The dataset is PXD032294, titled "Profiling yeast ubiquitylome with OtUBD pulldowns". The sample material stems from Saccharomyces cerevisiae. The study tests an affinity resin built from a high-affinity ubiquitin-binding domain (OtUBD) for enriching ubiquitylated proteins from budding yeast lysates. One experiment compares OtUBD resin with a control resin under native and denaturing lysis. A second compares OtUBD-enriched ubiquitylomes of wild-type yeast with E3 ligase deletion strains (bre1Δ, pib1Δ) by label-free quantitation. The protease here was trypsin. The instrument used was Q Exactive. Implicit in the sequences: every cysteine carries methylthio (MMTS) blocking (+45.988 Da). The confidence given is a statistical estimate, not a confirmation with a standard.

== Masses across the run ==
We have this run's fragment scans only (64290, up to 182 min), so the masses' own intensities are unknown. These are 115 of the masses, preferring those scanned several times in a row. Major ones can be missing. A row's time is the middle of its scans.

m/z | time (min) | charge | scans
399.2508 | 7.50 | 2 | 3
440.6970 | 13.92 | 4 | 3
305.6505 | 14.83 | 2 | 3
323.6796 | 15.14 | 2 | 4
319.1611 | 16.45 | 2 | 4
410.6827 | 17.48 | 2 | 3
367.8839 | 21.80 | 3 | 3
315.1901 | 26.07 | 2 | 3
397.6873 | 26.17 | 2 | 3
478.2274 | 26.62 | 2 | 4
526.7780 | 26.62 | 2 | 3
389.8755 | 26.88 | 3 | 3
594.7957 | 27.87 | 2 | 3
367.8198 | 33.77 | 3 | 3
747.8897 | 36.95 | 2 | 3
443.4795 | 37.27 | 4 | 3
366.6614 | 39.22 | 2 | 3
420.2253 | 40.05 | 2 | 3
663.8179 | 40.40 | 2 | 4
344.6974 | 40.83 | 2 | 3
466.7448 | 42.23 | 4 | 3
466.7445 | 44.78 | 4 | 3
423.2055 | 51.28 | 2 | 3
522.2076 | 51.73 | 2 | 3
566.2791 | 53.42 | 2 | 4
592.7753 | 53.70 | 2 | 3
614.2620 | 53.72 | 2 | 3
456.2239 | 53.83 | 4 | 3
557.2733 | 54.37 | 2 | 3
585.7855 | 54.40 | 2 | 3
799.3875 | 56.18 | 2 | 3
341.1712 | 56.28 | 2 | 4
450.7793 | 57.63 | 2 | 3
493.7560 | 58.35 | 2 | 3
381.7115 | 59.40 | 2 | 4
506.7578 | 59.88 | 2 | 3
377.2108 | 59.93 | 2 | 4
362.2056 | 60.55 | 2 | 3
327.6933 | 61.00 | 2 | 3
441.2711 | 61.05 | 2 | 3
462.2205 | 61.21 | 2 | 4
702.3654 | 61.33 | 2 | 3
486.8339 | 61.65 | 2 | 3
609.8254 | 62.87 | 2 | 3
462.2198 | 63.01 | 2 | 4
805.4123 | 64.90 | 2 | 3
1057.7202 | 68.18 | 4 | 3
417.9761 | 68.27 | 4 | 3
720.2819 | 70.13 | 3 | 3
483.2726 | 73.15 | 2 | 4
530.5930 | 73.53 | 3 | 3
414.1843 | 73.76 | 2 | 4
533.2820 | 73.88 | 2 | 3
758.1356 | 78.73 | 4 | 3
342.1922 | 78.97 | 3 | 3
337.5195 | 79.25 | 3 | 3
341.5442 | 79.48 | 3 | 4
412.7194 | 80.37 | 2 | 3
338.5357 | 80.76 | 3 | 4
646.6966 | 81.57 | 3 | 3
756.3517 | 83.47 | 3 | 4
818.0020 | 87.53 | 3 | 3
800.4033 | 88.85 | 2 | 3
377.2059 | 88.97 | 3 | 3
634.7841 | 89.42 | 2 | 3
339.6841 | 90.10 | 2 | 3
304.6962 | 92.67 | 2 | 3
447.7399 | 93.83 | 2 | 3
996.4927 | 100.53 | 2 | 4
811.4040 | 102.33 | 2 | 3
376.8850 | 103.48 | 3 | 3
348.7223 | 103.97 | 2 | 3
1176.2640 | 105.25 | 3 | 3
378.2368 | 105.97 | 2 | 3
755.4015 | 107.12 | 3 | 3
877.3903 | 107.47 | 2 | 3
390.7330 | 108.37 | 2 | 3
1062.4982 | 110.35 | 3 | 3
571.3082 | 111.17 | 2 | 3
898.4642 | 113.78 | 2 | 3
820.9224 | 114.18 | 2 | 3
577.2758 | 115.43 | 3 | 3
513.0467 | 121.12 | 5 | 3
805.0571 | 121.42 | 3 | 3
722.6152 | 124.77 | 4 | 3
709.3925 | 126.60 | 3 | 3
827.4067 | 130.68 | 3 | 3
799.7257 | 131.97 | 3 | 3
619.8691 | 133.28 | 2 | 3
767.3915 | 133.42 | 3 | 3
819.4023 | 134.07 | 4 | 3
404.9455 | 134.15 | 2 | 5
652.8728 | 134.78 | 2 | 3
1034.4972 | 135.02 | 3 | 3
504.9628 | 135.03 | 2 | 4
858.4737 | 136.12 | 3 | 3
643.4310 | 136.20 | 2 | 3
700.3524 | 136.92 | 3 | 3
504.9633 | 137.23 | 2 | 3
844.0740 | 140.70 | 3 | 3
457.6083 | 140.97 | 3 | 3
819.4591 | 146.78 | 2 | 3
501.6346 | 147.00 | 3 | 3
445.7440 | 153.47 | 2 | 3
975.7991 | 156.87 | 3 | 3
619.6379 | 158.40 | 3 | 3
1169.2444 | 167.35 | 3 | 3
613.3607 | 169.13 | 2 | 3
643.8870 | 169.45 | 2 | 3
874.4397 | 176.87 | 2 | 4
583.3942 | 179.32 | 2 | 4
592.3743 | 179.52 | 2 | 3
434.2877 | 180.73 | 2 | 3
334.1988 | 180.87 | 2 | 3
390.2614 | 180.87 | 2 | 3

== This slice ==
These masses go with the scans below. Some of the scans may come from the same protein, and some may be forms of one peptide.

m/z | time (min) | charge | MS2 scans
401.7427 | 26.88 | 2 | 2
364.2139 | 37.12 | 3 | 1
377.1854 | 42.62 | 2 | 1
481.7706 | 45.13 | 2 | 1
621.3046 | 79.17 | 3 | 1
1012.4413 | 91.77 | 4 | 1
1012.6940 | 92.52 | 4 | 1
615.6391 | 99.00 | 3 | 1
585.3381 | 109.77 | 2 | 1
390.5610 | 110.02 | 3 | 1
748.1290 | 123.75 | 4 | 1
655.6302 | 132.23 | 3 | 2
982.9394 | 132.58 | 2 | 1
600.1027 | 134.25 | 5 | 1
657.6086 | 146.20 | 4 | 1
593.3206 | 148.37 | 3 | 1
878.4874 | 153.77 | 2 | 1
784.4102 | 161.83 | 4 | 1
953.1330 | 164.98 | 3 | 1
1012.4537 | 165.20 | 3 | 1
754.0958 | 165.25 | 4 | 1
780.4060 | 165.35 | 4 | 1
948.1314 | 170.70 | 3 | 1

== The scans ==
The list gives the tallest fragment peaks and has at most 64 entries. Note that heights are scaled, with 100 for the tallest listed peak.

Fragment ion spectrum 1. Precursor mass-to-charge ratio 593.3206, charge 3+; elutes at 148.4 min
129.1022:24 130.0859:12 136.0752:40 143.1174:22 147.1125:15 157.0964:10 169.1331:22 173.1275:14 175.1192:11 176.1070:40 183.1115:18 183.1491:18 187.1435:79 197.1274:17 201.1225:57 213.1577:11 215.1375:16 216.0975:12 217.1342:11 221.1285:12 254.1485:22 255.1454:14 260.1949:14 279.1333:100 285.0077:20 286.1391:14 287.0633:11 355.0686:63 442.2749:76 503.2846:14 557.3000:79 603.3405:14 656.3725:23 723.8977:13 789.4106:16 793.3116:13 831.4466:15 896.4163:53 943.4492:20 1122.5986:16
Ions assigned:
m/z 173.1275: a2
m/z 175.1192: y1
m/z 183.1115: b2-H2O
m/z 201.1225: b2
m/z 255.1454: y2-NH3
m/z 286.1391: internal-DGI
m/z 442.2749: y4
m/z 557.3000: y5
m/z 656.3725: y6
m/z 723.8977: y14++
m/z 789.4106: y15++
m/z 831.4466: y16-NH3++
m/z 896.4163: b9
m/z 1122.5986: b11
Sequences that fit:
  VTMGVITGDILVDGIPR plus a sodium ion in place of a proton (+21.982 Da), site not determined [0.40]
Source protein: Pleiotropic ABC efflux transporter of multiple drugs (PDR5, P33302) (or a close relative), if the peptide is right

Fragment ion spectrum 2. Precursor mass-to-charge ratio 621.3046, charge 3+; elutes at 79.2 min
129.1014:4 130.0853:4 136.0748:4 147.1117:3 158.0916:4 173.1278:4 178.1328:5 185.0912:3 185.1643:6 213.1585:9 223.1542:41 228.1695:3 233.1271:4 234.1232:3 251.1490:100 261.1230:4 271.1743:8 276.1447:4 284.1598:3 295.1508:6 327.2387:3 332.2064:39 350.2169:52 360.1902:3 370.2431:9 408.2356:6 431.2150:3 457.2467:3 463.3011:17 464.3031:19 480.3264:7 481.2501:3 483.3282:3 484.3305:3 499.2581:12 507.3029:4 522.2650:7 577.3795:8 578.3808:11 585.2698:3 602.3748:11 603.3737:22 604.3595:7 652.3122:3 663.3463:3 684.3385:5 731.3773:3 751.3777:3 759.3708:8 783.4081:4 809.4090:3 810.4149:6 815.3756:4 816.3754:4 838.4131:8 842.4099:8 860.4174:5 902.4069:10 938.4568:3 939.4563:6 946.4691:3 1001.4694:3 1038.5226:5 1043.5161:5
Ions assigned:
m/z 129.1014: y1-H2O
m/z 130.0853: y1-NH3
m/z 136.0748: Imm-Y
m/z 147.1117: y1
m/z 228.1695: y2-H2O
m/z 481.2501: b5-H2O
m/z 499.2581: b5
m/z 652.3122: y5
m/z 731.3773: a7
m/z 751.3777: y6-CH4SO
m/z 759.3708: b7
m/z 815.3756: y6
m/z 816.3754: y6 isotope
m/z 842.4099: b8-H2O
m/z 860.4174: b8
m/z 902.4069: y7
m/z 1001.4694: y8
m/z 1038.5226: y9-CH4SO
Sequences that fit:
  ARPSSPYTVSYMM[Oxidation]QVK selected as M+1 [0.45]
  ARPSSPYTVSYM[Oxidation]MQVK selected as M+1 [0.45]
Source protein: Pleiotropic ABC efflux transporter of multiple drugs (PDR5, P33302)

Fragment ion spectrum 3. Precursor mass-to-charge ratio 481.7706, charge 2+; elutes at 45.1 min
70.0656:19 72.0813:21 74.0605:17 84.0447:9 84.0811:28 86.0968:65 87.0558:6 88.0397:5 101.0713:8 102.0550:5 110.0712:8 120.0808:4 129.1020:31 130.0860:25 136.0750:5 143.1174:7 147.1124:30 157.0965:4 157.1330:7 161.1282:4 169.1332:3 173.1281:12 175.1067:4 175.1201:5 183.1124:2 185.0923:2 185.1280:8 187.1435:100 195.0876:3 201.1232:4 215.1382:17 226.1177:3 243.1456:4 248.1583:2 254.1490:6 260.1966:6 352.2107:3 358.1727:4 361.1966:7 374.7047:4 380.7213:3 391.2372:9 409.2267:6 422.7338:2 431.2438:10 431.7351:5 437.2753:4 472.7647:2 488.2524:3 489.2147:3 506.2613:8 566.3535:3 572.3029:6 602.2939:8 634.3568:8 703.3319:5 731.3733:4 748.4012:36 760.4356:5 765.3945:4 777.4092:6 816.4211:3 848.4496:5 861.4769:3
Ions assigned:
m/z 74.0605: a1
m/z 84.0811: Imm-K-NH3
m/z 86.0968: Imm-L/I
m/z 87.0558: Imm-N
m/z 88.0397: Imm-D
m/z 129.1020: y1-H2O
m/z 130.0860: y1-NH3
m/z 147.1124: y1
m/z 187.1435: a2
m/z 215.1382: b2
m/z 243.1456: internal-NK
m/z 260.1966: y2
m/z 358.1727: internal-NKD
m/z 374.7047: y6++
m/z 391.2372: y3
m/z 422.7338: y7-NH3++
m/z 431.2438: y7++
m/z 472.7647: prec-H2O++
m/z 488.2524: y4-H2O
m/z 489.2147: internal-NKDM
m/z 506.2613: y4
m/z 572.3029: b5
m/z 634.3568: y5
m/z 703.3319: b6
m/z 731.3733: y6-NH3
m/z 748.4012: y6
m/z 816.4211: b7
m/z 861.4769: y7
Sequences that fit:
  TLNKDMLK [0.99]
Source protein: Pleiotropic ABC efflux transporter of multiple drugs (PDR5, P33302)

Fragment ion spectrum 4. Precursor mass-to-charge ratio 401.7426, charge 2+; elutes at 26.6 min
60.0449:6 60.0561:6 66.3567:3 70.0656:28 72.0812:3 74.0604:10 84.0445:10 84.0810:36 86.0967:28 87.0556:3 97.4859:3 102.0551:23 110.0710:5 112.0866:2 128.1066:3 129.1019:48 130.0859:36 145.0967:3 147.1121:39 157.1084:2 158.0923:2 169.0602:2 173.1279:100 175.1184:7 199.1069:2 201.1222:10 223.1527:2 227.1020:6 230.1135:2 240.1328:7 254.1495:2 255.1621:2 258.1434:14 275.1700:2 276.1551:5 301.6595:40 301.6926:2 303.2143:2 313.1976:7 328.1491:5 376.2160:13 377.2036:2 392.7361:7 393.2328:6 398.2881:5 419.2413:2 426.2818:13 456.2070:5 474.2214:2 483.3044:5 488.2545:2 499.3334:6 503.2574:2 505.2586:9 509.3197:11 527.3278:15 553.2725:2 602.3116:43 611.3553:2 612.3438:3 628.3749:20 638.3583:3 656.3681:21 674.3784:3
Ions assigned:
m/z 72.0812: Imm-V
m/z 74.0604: Imm-T
m/z 84.0445: Imm-E-H2O
m/z 84.0810: Imm-K-NH3
m/z 86.0967: Imm-L/I
m/z 102.0551: Imm-E
m/z 112.0866: Imm-R-NH3
m/z 129.1019: y1-H2O
m/z 130.0859: y1-NH3
m/z 147.1121: y1
m/z 255.1621: b5-H2O++
m/z 258.1434: y2-H2O
m/z 276.1551: y2
m/z 313.1976: b3
m/z 377.2036: y3
m/z 392.7361: prec-H2O++
m/z 393.2328: prec-NH3++
m/z 398.2881: a4
m/z 426.2818: b4
m/z 499.3334: a5
m/z 509.3197: b5-H2O
m/z 527.3278: b5
m/z 628.3749: a6
m/z 638.3583: b6-H2O
m/z 656.3681: b6
Sequences that fit:
  RGVLTEK [0.98]
Source protein: Pleiotropic ABC efflux transporter of multiple drugs (PDR5, P33302)

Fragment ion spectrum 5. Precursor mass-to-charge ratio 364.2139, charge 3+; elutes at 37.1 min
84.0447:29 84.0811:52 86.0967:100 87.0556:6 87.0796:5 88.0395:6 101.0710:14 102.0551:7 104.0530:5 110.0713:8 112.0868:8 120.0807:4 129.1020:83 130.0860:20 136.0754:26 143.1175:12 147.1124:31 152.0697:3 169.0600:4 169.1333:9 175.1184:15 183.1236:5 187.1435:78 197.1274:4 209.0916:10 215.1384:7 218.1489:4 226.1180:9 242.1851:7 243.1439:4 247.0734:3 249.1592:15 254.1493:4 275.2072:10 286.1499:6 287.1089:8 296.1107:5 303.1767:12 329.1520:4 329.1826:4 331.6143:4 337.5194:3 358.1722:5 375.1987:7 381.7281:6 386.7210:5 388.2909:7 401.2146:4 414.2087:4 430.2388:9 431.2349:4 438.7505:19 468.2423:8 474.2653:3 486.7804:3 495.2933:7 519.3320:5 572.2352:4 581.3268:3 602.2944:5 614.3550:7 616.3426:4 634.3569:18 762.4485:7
Relative to scan 3, the neutral mass is about 128.09 Da heavier. Shared peaks include that scan's b2 and y1. Moved by the same mass, divided by the ion's charge: scan 3's y2 to 388.2909 (y3 here), y3 to 519.3320 (y4 here), y4 to 634.3569 (y5 here), y5 to 762.4485 (y6 here), y6++ to 438.7505 (y7++ here).
Ions assigned:
m/z 84.0811: Imm-K-NH3
m/z 86.0967: Imm-L/I
m/z 87.0556: Imm-N
m/z 88.0395: Imm-D
m/z 104.0530: Imm-M
m/z 129.1020: y1-H2O
m/z 130.0860: y1-NH3
m/z 147.1124: y1
m/z 187.1435: a2
m/z 197.1274: b2-H2O
m/z 215.1384: b2
m/z 242.1851: internal-LK
m/z 243.1439: internal-NK
m/z 247.0734: internal-DM
m/z 275.2072: y2
m/z 329.1826: b3
m/z 358.1722: internal-NKD
m/z 381.7281: y6++
m/z 388.2909: y3
m/z 430.2388: y7-NH3++
m/z 438.7505: y7++
m/z 486.7804: y8-NH3++
m/z 495.2933: y8++
m/z 519.3320: y4
m/z 616.3426: y5-H2O
m/z 634.3569: y5
m/z 762.4485: y6
Sequences that fit:
  TLNKDMLKK [0.99]
Source protein: Pleiotropic ABC efflux transporter of multiple drugs (PDR5, P33302)

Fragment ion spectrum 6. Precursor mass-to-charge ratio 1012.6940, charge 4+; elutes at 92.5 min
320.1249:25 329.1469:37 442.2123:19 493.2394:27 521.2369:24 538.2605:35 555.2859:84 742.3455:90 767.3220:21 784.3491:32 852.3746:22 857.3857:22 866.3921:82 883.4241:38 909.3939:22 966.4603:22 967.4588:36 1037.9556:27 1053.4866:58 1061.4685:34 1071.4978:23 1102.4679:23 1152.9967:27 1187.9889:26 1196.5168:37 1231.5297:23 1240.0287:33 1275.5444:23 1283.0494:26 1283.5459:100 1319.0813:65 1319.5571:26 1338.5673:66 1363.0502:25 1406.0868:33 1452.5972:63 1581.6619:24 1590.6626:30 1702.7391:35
Ions assigned:
m/z 320.1249: internal-GFD
m/z 329.1469: internal-DNV
m/z 538.2605: b5-H2O
m/z 742.3455: y6
m/z 767.3220: b7-H2O
m/z 857.3857: y7
m/z 866.3921: b8-H2O
m/z 909.3939: y15++
m/z 967.4588: b9-H2O
m/z 1037.9556: y18++
m/z 1061.4685: y9
m/z 1102.4679: y19++
m/z 1152.9967: y20++
m/z 1187.9889: y21-NH3++
m/z 1196.5168: y21++
m/z 1231.5297: y22-NH3++
m/z 1240.0287: y22++
m/z 1283.5459: y23++
m/z 1319.0813: y24++
m/z 1338.5673: y11
m/z 1406.0868: y26++
m/z 1452.5972: y12
m/z 1581.6619: y29++
m/z 1702.7391: y14
Sequences that fit:
  LNDNVNDVTSYSSASSSTEN[Deamidated]AADLHNYNGFDEHTEAR selected as M+2 [0.55]
  LNDNVNDVTSYSSASSSTENAADLHN[Deamidated]YNGFDEHTEAR selected as M+2 [0.30]
  LNDNVNDVTSYSSASSSTENAADLHNYN[Deamidated]GFDEHTEAR selected as M+2 [0.05]
Source protein: Pleiotropic ABC efflux transporter of multiple drugs (PDR5, P33302) (or a close relative)

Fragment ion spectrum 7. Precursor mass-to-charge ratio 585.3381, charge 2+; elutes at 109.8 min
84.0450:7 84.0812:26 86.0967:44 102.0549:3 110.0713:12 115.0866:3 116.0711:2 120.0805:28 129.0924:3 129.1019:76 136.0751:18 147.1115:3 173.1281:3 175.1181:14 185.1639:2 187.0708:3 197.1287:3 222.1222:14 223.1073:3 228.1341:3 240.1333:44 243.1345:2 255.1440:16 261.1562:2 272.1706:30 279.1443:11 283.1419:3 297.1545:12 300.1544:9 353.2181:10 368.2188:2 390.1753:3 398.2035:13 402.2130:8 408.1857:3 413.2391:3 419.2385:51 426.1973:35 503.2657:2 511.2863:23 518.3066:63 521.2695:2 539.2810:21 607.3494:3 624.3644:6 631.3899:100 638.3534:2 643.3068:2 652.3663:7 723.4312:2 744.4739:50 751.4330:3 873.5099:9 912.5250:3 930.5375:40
Ions assigned:
m/z 84.0450: a1
m/z 84.0812: Imm-K-NH3
m/z 86.0967: Imm-L/I
m/z 102.0549: Imm-E
m/z 120.0805: Imm-F
m/z 175.1181: y1
m/z 187.0708: internal-GE
m/z 222.1222: b2-H2O
m/z 223.1073: b2-NH3
m/z 240.1333: b2
m/z 243.1345: internal-EI
m/z 255.1440: y2-NH3
m/z 272.1706: y2
m/z 279.1443: b3-H2O
m/z 297.1545: b3
m/z 300.1544: internal-GEI
m/z 398.2035: a4
m/z 402.2130: y3-NH3
m/z 408.1857: b4-H2O
m/z 413.2391: internal-GEIL
m/z 419.2385: y3
m/z 426.1973: b4
m/z 511.2863: a5
m/z 518.3066: y4
m/z 521.2695: b5-H2O
m/z 539.2810: b5
m/z 631.3899: y5
m/z 652.3663: b6
m/z 744.4739: y6
m/z 751.4330: b7
m/z 873.5099: y7
m/z 912.5250: y8-H2O
m/z 930.5375: y8
Sequences that fit:
  [Gln->pyro-Glu]-QKGEILVFPR [0.99]
Source protein: Pleiotropic ABC efflux transporter of multiple drugs (PDR5, P33302)

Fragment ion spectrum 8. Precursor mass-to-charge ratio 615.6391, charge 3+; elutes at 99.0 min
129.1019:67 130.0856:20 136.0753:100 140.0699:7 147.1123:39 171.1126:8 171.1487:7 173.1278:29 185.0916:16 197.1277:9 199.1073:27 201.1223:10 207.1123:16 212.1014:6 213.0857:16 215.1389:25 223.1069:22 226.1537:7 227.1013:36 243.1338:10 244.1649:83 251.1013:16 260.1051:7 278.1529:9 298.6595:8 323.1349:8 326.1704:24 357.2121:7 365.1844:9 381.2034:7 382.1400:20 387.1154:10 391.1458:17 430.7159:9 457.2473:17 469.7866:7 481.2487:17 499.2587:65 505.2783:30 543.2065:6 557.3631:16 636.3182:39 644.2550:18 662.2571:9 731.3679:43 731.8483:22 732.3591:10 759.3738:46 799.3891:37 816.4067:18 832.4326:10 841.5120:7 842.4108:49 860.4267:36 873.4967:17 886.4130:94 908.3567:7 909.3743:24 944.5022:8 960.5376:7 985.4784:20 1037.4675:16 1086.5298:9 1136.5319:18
Ions assigned:
m/z 129.1019: y1-H2O
m/z 130.0856: y1-NH3
m/z 136.0753: Imm-Y
m/z 147.1123: y1
m/z 173.1278: internal-TV-CO
m/z 185.0916: internal-PS
m/z 201.1223: internal-TV
m/z 223.1069: internal-SY-CO
m/z 251.1013: internal-SY
m/z 260.1051: internal-MQ
m/z 298.6595: b6++
m/z 357.2121: y3-NH3
m/z 382.1400: internal-SYM
m/z 391.1458: internal-MMQ
m/z 430.7159: b8++
m/z 481.2487: b5-H2O
m/z 499.2587: b5
m/z 505.2783: y4
m/z 636.3182: y5
m/z 759.3738: b7
m/z 799.3891: y6
m/z 832.4326: a8
m/z 842.4108: b8-H2O
m/z 860.4267: b8
m/z 886.4130: y7
m/z 985.4784: y8
m/z 1086.5298: y9
Sequences that fit:
  ARPSSPYTVSYMMQVK [0.99]
Source protein: Pleiotropic ABC efflux transporter of multiple drugs (PDR5, P33302)

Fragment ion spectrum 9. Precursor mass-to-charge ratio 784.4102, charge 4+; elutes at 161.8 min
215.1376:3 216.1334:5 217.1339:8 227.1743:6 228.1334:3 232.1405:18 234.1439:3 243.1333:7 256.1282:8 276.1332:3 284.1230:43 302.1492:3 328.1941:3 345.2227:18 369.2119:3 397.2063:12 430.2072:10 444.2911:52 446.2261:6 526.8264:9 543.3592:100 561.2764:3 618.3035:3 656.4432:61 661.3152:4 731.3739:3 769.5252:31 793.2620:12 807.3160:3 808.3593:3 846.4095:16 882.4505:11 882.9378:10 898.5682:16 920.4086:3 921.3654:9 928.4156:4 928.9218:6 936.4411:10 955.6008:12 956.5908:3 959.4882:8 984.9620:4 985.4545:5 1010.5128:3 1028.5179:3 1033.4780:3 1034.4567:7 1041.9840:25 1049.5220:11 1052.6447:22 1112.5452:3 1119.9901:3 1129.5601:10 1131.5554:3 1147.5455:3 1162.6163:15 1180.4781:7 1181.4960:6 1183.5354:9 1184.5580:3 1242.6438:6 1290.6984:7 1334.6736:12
Ions assigned:
m/z 215.1376: internal-EL-CO
m/z 216.1334: b2
m/z 227.1743: internal-IL
m/z 228.1334: internal-LN
m/z 232.1405: y2
m/z 243.1333: internal-EL
m/z 276.1332: internal-FQ
m/z 284.1230: internal-PGE
m/z 328.1941: y3-NH3
m/z 345.2227: y3
m/z 397.2063: internal-PGEL
m/z 444.2911: y4
m/z 446.2261: b4
m/z 526.8264: y10++
m/z 543.3592: y5
m/z 656.4432: y6
m/z 661.3152: b6
m/z 769.5252: y7
m/z 898.5682: y8
m/z 928.4156: b16++
m/z 928.9218: b16++ isotope
m/z 936.4411: b8
m/z 955.6008: y9
m/z 984.9620: b17++
m/z 1033.4780: b18-NH3++
m/z 1041.9840: b18++
m/z 1049.5220: b9
m/z 1052.6447: y10
m/z 1162.6163: b10
m/z 1183.5354: b21++
m/z 1290.6984: b11
Sequences that fit:
  SKETNTFQILKPM[Oxidation]DGCLNPGELLVVLGR [0.99]
Source protein: Pleiotropic ABC efflux transporter of multiple drugs (PDR5, P33302)

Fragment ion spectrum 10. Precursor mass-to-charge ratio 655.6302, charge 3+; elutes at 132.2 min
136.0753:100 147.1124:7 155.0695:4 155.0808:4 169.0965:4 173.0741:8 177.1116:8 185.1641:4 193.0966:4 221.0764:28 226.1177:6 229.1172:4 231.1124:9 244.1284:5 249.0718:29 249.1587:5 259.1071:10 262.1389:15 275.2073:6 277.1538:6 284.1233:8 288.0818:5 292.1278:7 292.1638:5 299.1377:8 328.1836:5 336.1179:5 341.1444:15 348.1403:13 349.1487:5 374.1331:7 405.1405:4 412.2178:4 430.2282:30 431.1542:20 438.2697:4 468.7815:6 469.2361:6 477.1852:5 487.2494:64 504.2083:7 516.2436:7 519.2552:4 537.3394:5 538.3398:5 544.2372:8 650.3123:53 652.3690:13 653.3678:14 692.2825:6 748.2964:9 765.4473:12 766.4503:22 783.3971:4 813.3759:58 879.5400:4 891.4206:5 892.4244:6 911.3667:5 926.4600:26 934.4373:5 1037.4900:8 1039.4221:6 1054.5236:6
Ions assigned:
m/z 136.0753: Imm-Y
m/z 147.1124: y1
m/z 155.0808: internal-GP
m/z 169.0965: internal-PA
m/z 221.0764: a2
m/z 226.1177: internal-GPA
m/z 229.1172: internal-LD
m/z 244.1284: y5++
m/z 249.0718: b2
m/z 249.1587: internal-IY-CO
m/z 262.1389: y2
m/z 277.1538: internal-IY
m/z 284.1233: internal-PAD
m/z 288.0818: internal-DDG
m/z 292.1278: internal-YQ
m/z 328.1836: internal-VLD
m/z 336.1179: internal-DGY
m/z 341.1444: internal-GPAD
m/z 348.1403: b3
m/z 349.1487: internal-GYQ
m/z 412.2178: y4-H2O
m/z 430.2282: y4
m/z 469.2361: y5-H2O
m/z 477.1852: internal-CVLD
m/z 487.2494: y5
m/z 650.3123: y6
m/z 748.2964: b7
m/z 813.3759: y7
m/z 911.3667: b8
m/z 926.4600: y8
m/z 1037.4900: y9-NH3
m/z 1039.4221: b9
m/z 1054.5236: y9
Sequences that fit:
  VCVLDDGYQIYYGPADK [0.99]
Source protein: Pleiotropic ABC efflux transporter of multiple drugs (PDR5, P33302)

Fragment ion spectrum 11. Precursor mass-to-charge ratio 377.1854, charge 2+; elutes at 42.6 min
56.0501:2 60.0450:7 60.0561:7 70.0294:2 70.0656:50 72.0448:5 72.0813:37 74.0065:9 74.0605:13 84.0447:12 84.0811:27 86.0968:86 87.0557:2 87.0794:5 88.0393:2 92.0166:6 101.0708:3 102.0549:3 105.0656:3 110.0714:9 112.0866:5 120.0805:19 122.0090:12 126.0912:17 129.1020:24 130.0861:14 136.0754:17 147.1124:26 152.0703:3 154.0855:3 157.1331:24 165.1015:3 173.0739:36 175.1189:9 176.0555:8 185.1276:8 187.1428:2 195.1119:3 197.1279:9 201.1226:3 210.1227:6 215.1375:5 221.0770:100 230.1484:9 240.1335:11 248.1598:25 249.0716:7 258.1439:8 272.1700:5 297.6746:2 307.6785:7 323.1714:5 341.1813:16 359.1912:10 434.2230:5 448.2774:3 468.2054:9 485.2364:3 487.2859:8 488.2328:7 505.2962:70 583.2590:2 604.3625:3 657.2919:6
Ions assigned:
m/z 60.0450: Imm-S
m/z 72.0813: Imm-V
m/z 74.0605: Imm-T
m/z 84.0811: Imm-K-NH3
m/z 86.0968: Imm-L/I
m/z 122.0090: a1
m/z 129.1020: y1-H2O
m/z 130.0861: y1-NH3
m/z 147.1124: y1
m/z 187.1428: internal-LT-CO
m/z 197.1279: internal-LT-H2O
m/z 201.1226: internal-SL
m/z 215.1375: internal-LT
m/z 221.0770: a2
m/z 230.1484: y2-H2O
m/z 240.1335: internal-GSL-H2O
m/z 248.1598: y2
m/z 249.0716: b2
m/z 258.1439: internal-GSL
m/z 359.1912: internal-GSLT
m/z 448.2774: y4
m/z 487.2859: y5-H2O
m/z 505.2962: y5
m/z 604.3625: y6
Sequences that fit:
  CVGSLTK [0.99]
Source protein: Pleiotropic ABC efflux transporter of multiple drugs (PDR5, P33302) (or a close relative)

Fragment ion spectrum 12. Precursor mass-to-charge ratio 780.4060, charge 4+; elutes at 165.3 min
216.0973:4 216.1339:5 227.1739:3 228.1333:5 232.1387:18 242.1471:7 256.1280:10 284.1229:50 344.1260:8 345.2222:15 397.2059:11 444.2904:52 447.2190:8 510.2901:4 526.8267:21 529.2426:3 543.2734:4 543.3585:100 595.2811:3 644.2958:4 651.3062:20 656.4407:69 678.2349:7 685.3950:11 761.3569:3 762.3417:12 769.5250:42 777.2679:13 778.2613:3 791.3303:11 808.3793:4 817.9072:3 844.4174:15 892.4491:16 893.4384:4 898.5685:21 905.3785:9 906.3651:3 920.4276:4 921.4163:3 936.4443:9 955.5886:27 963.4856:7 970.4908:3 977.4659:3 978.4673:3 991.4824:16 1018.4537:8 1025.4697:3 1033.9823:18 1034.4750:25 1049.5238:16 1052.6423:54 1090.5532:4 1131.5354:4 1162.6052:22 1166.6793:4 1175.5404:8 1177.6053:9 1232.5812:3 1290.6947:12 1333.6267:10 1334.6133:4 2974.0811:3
Against scan 9, this peptide measures about 16.02 Da lighter. Recurring here: that scan's y4, y5, y6, y7, y8, y9, y10 and y10++. Shifted by that mass, divided by the ion's charge: scan 9's b16++ to 920.4276, b18++ to 1033.9823, b21++ to 1175.5404.
Ions assigned:
m/z 216.0973: internal-TN
m/z 216.1339: b2
m/z 227.1739: internal-IL
m/z 228.1333: internal-LN
m/z 232.1387: y2
m/z 242.1471: internal-QI
m/z 284.1229: internal-PGE
m/z 344.1260: internal-PMD
m/z 345.2222: y3
m/z 397.2059: internal-PGEL
m/z 444.2904: y4
m/z 510.2901: internal-PGELL
m/z 526.8267: y10++
m/z 543.3585: y5
m/z 656.4407: y6
m/z 769.5250: y7
m/z 808.3793: b7
m/z 892.4491: b24+++
m/z 898.5685: y8
m/z 920.4276: b16++
m/z 936.4443: b8
m/z 955.5886: y9
m/z 970.4908: y18-NH3++
m/z 1025.4697: b18-NH3++
m/z 1033.9823: b18++
m/z 1034.4750: b18++ isotope
m/z 1049.5238: b9
m/z 1052.6423: y10
m/z 1162.6052: b10
m/z 1166.6793: y11
m/z 1175.5404: b21++
m/z 1290.6947: b11
Sequences that fit:
  SKETNTFQILKPMDGCLNPGELLVVLGR [0.99]
Source protein: Pleiotropic ABC efflux transporter of multiple drugs (PDR5, P33302)

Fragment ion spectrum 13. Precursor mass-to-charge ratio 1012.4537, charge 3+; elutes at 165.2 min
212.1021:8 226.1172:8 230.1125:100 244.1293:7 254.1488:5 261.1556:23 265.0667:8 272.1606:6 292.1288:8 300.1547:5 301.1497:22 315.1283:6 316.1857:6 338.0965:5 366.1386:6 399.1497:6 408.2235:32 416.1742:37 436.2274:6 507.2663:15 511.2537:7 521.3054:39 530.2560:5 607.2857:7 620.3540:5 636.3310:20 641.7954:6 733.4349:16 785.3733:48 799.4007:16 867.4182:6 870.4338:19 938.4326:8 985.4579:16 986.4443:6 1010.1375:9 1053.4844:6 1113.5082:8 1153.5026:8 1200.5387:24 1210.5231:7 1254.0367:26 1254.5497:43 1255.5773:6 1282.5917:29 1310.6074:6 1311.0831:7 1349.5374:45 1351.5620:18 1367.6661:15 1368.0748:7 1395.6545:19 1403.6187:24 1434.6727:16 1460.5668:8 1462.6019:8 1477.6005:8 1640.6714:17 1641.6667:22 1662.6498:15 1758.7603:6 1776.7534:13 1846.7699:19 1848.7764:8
Ions assigned: no assignments
Sequences that fit: not identified

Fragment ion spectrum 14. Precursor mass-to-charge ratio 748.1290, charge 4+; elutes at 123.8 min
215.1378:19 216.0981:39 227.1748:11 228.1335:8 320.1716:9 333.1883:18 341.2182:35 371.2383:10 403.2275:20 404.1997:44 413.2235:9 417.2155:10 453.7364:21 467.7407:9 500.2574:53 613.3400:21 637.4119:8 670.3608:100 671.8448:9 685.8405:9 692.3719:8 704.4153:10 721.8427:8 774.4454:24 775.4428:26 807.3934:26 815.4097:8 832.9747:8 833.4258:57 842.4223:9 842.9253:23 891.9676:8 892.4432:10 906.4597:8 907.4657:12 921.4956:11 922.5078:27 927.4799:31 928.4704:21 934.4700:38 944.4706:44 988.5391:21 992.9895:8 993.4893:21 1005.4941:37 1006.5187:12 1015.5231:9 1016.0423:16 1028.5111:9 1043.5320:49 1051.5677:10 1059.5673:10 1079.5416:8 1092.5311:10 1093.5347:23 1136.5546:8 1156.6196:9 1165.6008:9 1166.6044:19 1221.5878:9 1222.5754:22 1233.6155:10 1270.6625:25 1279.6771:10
Ions assigned:
m/z 413.2235: y3
m/z 417.2155: y7++
m/z 467.7407: y8++
m/z 500.2574: y4
m/z 613.3400: y5
m/z 670.3608: y6
m/z 685.8405: b12++
m/z 815.4097: y7-H2O
m/z 833.4258: y7
m/z 842.4223: b15++
m/z 891.9676: b16++
m/z 927.4799: b17++
m/z 934.4700: y8
m/z 992.9895: b18++
m/z 1005.4941: y9
m/z 1028.5111: b19++
m/z 1136.5546: y10
m/z 1233.6155: b11
Sequences that fit:
  IKGVDRESYANHLAEVAMATYGLSHTR [0.85]
Source protein: Pleiotropic ABC efflux transporter of multiple drugs (PDR5, P33302)

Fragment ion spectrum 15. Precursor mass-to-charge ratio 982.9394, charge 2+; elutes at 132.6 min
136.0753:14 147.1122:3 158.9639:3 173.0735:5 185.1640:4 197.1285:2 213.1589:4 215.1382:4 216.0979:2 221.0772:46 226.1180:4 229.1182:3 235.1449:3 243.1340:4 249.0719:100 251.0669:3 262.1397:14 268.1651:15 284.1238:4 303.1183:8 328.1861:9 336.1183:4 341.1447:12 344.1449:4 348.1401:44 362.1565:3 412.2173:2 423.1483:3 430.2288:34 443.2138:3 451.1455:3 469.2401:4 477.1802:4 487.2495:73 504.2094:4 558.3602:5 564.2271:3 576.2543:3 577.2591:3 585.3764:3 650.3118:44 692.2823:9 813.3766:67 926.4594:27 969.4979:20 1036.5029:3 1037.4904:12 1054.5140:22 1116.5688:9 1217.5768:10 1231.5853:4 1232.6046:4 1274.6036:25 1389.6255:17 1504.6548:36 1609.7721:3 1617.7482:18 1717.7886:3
Same neutral mass as scan 10, at another charge and at about the same time. Recurring here: that scan's y1, y2, y4, y5, y6, y7, y8 and y9.
Ions assigned:
m/z 136.0753: Imm-Y
m/z 147.1122: y1
m/z 185.1640: internal-VL-CO
m/z 213.1589: internal-VL
m/z 221.0772: a2
m/z 226.1180: internal-GPA
m/z 229.1182: internal-LD
m/z 249.0719: b2
m/z 262.1397: y2
m/z 284.1238: internal-PAD
m/z 328.1861: internal-VLD
m/z 336.1183: internal-DGY
m/z 341.1447: internal-GPAD
m/z 344.1449: internal-LDD
m/z 348.1401: b3
m/z 362.1565: internal-CVL
m/z 412.2173: y4-H2O
m/z 430.2288: y4
m/z 443.2138: b4-H2O
m/z 451.1455: internal-DDGY
m/z 469.2401: y5-H2O
m/z 477.1802: internal-CVLD
m/z 487.2495: y5
m/z 576.2543: b5
m/z 650.3118: y6
m/z 813.3766: y7
m/z 926.4594: y8
m/z 1036.5029: y9-H2O
m/z 1037.4904: y9-NH3
m/z 1054.5140: y9
m/z 1217.5768: y10
m/z 1274.6036: y11
m/z 1389.6255: y12
m/z 1504.6548: y13
m/z 1617.7482: y14
Sequences that fit:
  VCVLDDGYQIYYGPADK [0.99]
Source protein: Pleiotropic ABC efflux transporter of multiple drugs (PDR5, P33302)

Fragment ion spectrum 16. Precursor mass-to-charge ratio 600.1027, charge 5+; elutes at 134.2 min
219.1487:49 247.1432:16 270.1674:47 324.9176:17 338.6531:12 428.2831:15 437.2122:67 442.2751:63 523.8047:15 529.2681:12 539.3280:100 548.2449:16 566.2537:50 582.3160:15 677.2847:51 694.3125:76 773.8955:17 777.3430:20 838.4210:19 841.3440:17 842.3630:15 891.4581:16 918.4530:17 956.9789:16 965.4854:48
Ions assigned:
m/z 338.6531: y5-H2O++
m/z 437.2122: y3
m/z 523.8047: b10++
m/z 548.2449: y4-H2O
m/z 566.2537: y4
m/z 677.2847: y5-NH3
m/z 694.3125: y5
m/z 773.8955: b14++
m/z 777.3430: y6-CH4SO
m/z 841.3440: y6
m/z 956.9789: b18-NH3++
m/z 965.4854: b18++
Sequences that fit:
  KLANHGQAILCTIHQPSAILM[Oxidation]QEFDR [0.90]
Source protein: Pleiotropic ABC efflux transporter of multiple drugs (PDR5, P33302)

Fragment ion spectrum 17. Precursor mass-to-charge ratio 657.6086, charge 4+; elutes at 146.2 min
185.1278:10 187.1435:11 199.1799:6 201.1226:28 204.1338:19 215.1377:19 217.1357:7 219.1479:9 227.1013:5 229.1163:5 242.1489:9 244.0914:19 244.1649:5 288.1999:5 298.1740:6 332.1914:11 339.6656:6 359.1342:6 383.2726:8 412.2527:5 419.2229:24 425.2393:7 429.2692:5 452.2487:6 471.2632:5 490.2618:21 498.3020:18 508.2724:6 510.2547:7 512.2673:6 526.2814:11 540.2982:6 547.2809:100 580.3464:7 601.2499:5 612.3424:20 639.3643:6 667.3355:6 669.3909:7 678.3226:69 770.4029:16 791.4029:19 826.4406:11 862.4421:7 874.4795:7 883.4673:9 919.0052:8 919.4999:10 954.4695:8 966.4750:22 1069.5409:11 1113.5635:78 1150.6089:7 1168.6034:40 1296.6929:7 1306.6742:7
Ions assigned:
m/z 185.1278: internal-AL
m/z 187.1435: internal-TL-CO
m/z 201.1226: internal-LN[Deamidated]-CO
m/z 204.1338: y2
m/z 215.1377: internal-TL
m/z 229.1163: internal-LN[Deamidated]
m/z 332.1914: y4
m/z 339.6656: y8++
m/z 359.1342: internal-DGW
m/z 383.2726: b3
m/z 419.2229: y5
m/z 490.2618: y6
m/z 498.3020: b4
m/z 547.2809: y7
m/z 612.3424: b5
m/z 678.3226: y8
m/z 791.4029: y9
m/z 826.4406: b7
m/z 862.4421: y10
m/z 874.4795: b16-H2O++
m/z 883.4673: b8
m/z 919.0052: b17++
m/z 919.4999: b17++ isotope
m/z 1069.5409: b9
m/z 1150.6089: b10-H2O
m/z 1168.6034: b10
m/z 1296.6929: b11
Sequences that fit:
  RILN[Deamidated]NVDGWVKPGTLTALMGASGAGK [0.85]
Source protein: Pleiotropic ABC efflux transporter of multiple drugs (PDR5, P33302) (or a close relative)

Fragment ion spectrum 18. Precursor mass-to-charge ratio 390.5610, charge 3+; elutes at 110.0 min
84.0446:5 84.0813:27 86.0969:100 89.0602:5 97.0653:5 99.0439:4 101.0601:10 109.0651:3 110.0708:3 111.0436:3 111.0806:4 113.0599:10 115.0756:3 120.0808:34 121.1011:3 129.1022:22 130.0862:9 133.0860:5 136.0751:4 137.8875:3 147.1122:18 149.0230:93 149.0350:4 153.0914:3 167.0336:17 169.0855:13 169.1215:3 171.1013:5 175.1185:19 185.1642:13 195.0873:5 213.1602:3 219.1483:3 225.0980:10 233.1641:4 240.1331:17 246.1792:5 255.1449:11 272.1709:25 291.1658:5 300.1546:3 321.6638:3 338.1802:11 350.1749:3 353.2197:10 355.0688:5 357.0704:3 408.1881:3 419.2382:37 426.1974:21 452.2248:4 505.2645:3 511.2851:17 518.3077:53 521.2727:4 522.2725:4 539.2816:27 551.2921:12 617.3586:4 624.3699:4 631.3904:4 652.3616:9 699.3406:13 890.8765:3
Same neutral mass as scan 7, at another charge and at about the same time. Shared peaks include that scan's b4, b5, b6, y1, y2, y3, y4 and y5.
Ions assigned:
m/z 84.0446: a1
m/z 84.0813: Imm-K-NH3
m/z 86.0969: Imm-L/I
m/z 120.0808: Imm-F
m/z 175.1185: y1
m/z 185.1642: internal-LV-CO
m/z 213.1602: internal-LV
m/z 240.1331: b2
m/z 255.1449: y2-NH3
m/z 272.1709: y2
m/z 300.1546: internal-GEI
m/z 408.1881: b4-H2O
m/z 419.2382: y3
m/z 426.1974: b4
m/z 511.2851: a5
m/z 518.3077: y4
m/z 521.2727: b5-H2O
m/z 539.2816: b5
m/z 624.3699: a6
m/z 631.3904: y5
m/z 652.3616: b6
Sequences that fit:
  [Gln->pyro-Glu]-QKGEILVFPR [0.99]
Source protein: Pleiotropic ABC efflux transporter of multiple drugs (PDR5, P33302)

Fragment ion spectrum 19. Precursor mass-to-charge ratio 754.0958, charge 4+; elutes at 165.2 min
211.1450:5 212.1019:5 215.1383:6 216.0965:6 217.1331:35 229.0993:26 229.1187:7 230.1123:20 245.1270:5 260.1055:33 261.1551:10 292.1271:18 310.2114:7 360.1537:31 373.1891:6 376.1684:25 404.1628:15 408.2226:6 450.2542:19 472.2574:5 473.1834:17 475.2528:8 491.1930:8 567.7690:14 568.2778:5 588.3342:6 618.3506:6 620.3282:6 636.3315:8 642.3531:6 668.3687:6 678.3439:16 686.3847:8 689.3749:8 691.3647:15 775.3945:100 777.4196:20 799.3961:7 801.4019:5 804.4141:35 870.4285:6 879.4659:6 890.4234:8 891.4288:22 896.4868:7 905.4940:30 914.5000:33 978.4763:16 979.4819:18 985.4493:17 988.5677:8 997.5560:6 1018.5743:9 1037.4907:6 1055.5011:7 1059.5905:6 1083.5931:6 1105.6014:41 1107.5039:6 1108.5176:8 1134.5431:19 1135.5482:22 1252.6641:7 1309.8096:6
Ions assigned:
m/z 212.1019: b2-H2O
m/z 230.1123: b2
m/z 261.1551: y2
m/z 408.2226: y3
m/z 636.3315: y5
m/z 799.3961: y6
m/z 870.4285: y7
m/z 985.4493: y8
Sequences that fit:
  TQADISNTSATVAIYQCSQDAYDLFNK [0.90]
Source protein: Pleiotropic ABC efflux transporter of multiple drugs (PDR5, P33302)

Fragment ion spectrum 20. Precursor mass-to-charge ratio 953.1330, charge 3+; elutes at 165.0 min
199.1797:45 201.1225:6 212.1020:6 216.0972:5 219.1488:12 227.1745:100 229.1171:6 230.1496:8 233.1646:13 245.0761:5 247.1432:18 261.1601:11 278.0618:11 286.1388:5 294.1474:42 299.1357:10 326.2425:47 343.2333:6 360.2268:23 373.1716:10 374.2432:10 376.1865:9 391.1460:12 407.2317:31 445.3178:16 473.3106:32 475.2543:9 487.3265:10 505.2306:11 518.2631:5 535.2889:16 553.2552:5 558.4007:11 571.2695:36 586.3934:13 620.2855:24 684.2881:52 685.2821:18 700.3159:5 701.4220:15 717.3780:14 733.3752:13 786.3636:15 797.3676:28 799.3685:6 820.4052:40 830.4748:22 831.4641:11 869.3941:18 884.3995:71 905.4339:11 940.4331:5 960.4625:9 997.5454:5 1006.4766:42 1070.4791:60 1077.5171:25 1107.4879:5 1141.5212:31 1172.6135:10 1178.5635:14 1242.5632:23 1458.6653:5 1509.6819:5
Ions assigned:
m/z 199.1797: a2
m/z 201.1225: internal-SI
m/z 216.0972: internal-SQ
m/z 219.1488: internal-VF-CO
m/z 227.1745: b2
m/z 229.1171: internal-LD
m/z 230.1496: y2-CH4SO
m/z 233.1646: internal-FL-CO
m/z 245.0761: internal-DE
m/z 247.1432: internal-VF
m/z 261.1601: internal-FL
m/z 278.0618: internal-CQ
m/z 286.1388: internal-PTS
m/z 294.1474: y2
m/z 326.2425: b3
m/z 343.2333: y3-CH4SO
m/z 360.2268: internal-LVF
m/z 373.1716: internal-SGLD
m/z 376.1865: internal-FLD
m/z 391.1460: internal-ICQ
m/z 407.2317: y3
m/z 445.3178: a4
m/z 473.3106: b4
m/z 475.2543: internal-VFLD
m/z 505.2306: internal-FLDE
m/z 518.2631: y4-NH3
m/z 535.2889: y4
m/z 558.4007: a5
m/z 571.2695: internal-PTSGLD
m/z 586.3934: b5
m/z 620.2855: y5-CH4SO
m/z 684.2881: y5
m/z 701.4220: b6
m/z 733.3752: y6-CH4SO
m/z 797.3676: y6
m/z 820.4052: y7-CH4SO
m/z 884.3995: y7
m/z 1006.4766: y8-CH4SO
m/z 1070.4791: y8
m/z 1077.5171: y9-CH4SO
m/z 1141.5212: y9
m/z 1172.6135: b11
m/z 1178.5635: y10-CH4SO
m/z 1242.5632: y10
Sequences that fit:
  LLVFLDEPTSGLDSQTAWSICQLM[Oxidation]K [0.99]
Source protein: Pleiotropic ABC efflux transporter of multiple drugs (PDR5, P33302)

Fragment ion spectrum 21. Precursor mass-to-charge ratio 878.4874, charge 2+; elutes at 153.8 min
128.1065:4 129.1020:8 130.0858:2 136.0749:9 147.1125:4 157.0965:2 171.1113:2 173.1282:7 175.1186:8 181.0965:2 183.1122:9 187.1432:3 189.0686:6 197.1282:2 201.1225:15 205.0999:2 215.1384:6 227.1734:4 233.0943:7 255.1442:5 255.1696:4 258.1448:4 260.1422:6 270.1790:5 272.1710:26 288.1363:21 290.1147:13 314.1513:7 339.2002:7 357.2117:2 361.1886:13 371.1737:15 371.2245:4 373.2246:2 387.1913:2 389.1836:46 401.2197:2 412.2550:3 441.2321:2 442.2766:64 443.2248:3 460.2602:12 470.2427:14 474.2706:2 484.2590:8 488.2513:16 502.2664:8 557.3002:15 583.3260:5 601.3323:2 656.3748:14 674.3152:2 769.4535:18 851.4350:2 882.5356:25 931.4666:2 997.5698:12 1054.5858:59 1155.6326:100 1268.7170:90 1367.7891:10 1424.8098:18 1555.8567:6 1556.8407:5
Ions assigned:
m/z 129.1020: internal-GV-CO
m/z 157.0965: internal-GV
m/z 171.1113: internal-GI
m/z 173.1282: a2
m/z 175.1186: y1
m/z 183.1122: b2-H2O
m/z 187.1432: internal-IT-CO
m/z 189.0686: internal-MG
m/z 197.1282: internal-IT-H2O
m/z 201.1225: b2
m/z 205.0999: internal-TM-CO
m/z 215.1384: internal-IT
m/z 227.1734: internal-IL
m/z 233.0943: internal-TM
m/z 255.1442: y2-NH3
m/z 270.1790: internal-GVI
m/z 272.1710: y2
m/z 288.1363: internal-MGV
m/z 290.1147: internal-TMG
m/z 314.1513: b3-H2O
m/z 361.1886: a4
m/z 371.1737: b4-H2O
m/z 371.2245: internal-GVIT
m/z 389.1836: b4
m/z 401.2197: internal-MGVI
m/z 442.2766: y4
m/z 460.2602: a5
m/z 470.2427: b5-H2O
m/z 488.2513: b5
m/z 557.3002: y5
m/z 583.3260: b6-H2O
m/z 601.3323: b6
m/z 656.3748: y6
m/z 769.4535: y7
m/z 882.5356: y8
m/z 997.5698: y9
m/z 1054.5858: y10
m/z 1155.6326: y11
m/z 1268.7170: y12
m/z 1367.7891: y13
m/z 1424.8098: y14
m/z 1555.8567: y15
Sequences that fit:
  VTMGVITGDILVDGIPR [0.99]
Source protein: Pleiotropic ABC efflux transporter of multiple drugs (PDR5, P33302) (or a close relative)

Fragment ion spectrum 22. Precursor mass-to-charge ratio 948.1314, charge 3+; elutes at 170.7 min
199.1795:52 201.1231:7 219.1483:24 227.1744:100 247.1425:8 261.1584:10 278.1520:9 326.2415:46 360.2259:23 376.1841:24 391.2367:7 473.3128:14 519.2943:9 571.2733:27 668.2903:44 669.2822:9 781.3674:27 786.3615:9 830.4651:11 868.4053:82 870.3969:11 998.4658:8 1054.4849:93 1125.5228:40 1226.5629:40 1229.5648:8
Ions assigned:
m/z 199.1795: a2
m/z 201.1231: internal-SI
m/z 219.1483: internal-VF-CO
m/z 227.1744: b2
m/z 247.1425: internal-VF
m/z 261.1584: internal-FL
m/z 278.1520: y2
m/z 326.2415: b3
m/z 360.2259: internal-LVF
m/z 376.1841: internal-FLD
m/z 391.2367: y3
m/z 473.3128: b4
m/z 519.2943: y4
m/z 571.2733: internal-PTSGLD
m/z 668.2903: y5
m/z 781.3674: y6
m/z 830.4651: b7
m/z 868.4053: y7
m/z 1054.4849: y8
m/z 1125.5228: y9
m/z 1226.5629: y10
Sequences that fit:
  LLVFLDEPTSGLDSQTAWSICQLMK selected as M+1 [0.90]
  LLVFLDEPTSGLDSQ[Deamidated]TAWSICQLMK [0.05]
Source protein: Pleiotropic ABC efflux transporter of multiple drugs (PDR5, P33302)

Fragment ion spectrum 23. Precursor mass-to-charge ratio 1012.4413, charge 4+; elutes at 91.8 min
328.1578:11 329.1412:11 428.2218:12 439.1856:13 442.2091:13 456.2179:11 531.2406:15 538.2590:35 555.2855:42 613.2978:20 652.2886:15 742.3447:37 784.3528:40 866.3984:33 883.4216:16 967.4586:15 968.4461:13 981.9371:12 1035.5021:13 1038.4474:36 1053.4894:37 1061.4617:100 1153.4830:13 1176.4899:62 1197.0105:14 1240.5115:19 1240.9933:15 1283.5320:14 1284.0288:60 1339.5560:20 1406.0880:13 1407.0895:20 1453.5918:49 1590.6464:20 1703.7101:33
Ions assigned:
m/z 328.1578: internal-NVN
m/z 329.1412: internal-DNV
m/z 439.1856: b4-H2O
m/z 531.2406: y9++
m/z 538.2590: b5-H2O
m/z 613.2978: y5
m/z 742.3447: y6
m/z 866.3984: b8-H2O
m/z 967.4586: b9-H2O
m/z 1061.4617: y9
m/z 1176.4899: y10
m/z 1283.5320: y23++
m/z 1284.0288: y23++ isotope
m/z 1339.5560: y11
m/z 1406.0880: y26++
m/z 1453.5918: y12
m/z 1590.6464: y13
m/z 1703.7101: y14
Sequences that fit:
  LNDNVNDVTSYSSASSSTENAADLHNYN[Deamidated]GFDEHTEAR selected as M+1 [0.90]
Source protein: Pleiotropic ABC efflux transporter of multiple drugs (PDR5, P33302) (or a close relative)

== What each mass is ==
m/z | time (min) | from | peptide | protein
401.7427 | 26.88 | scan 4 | RGVLTEK | PDR5
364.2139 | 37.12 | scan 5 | TLNKDMLKK | PDR5
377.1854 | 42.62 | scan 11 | CVGSLTK | PDR5 (or a close relative)
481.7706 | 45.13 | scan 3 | TLNKDMLK | PDR5
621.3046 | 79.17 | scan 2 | ARPSSPYTVSYMM[Oxidation]QVK selected as M+1 (site uncertain) | PDR5
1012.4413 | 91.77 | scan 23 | LNDNVNDVTSYSSASSSTENAADLHNYN[Deamidated]GFDEHTEAR selected as M+1 | PDR5 (or a close relative)
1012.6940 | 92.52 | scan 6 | LNDNVNDVTSYSSASSSTEN[Deamidated]AADLHNYNGFDEHTEAR selected as M+2 (uncertain) | PDR5 (or a close relative)
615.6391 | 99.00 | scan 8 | ARPSSPYTVSYMMQVK | PDR5
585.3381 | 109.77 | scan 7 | [Gln->pyro-Glu]-QKGEILVFPR | PDR5
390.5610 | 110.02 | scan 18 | [Gln->pyro-Glu]-QKGEILVFPR | PDR5
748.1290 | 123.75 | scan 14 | IKGVDRESYANHLAEVAMATYGLSHTR | PDR5
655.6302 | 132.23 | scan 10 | VCVLDDGYQIYYGPADK | PDR5
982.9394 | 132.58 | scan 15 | VCVLDDGYQIYYGPADK | PDR5
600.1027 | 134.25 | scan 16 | KLANHGQAILCTIHQPSAILM[Oxidation]QEFDR | PDR5
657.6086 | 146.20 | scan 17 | RILN[Deamidated]NVDGWVKPGTLTALMGASGAGK | PDR5 (or a close relative)
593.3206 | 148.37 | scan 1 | VTMGVITGDILVDGIPR and a sodium ion in place of a proton (+21.982 Da), position not fixed by the fragments (only a guess) | PDR5 (or a close relative), if the peptide is right
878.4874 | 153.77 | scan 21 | VTMGVITGDILVDGIPR | PDR5 (or a close relative)
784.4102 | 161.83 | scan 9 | SKETNTFQILKPM[Oxidation]DGCLNPGELLVVLGR | PDR5
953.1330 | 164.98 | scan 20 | LLVFLDEPTSGLDSQTAWSICQLM[Oxidation]K | PDR5
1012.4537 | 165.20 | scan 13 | unlabelled | -
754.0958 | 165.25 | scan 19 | TQADISNTSATVAIYQCSQDAYDLFNK | PDR5
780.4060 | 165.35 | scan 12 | SKETNTFQILKPMDGCLNPGELLVVLGR | PDR5
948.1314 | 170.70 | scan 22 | LLVFLDEPTSGLDSQTAWSICQLMK selected as M+1 | PDR5

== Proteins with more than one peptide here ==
- Scans 2, 3, 4, 5, 6, 7, 8, 9, 10, 11, 12, 14, 15, 16, 17, 18, 19, 20, 21, 22 and 23: 15 peptides of Pleiotropic ABC efflux transporter of multiple drugs (PDR5, P33302). These scans cover residues 6-42, 167-194, 271-297, 353-396, 428-436, 491-506, 655-661, 801-810, 819-825, 886-911, 922-938 and 1030-1080 of its 1511 residues. 4 of the peptides could also come from a close relative. Scan 1 may belong here too.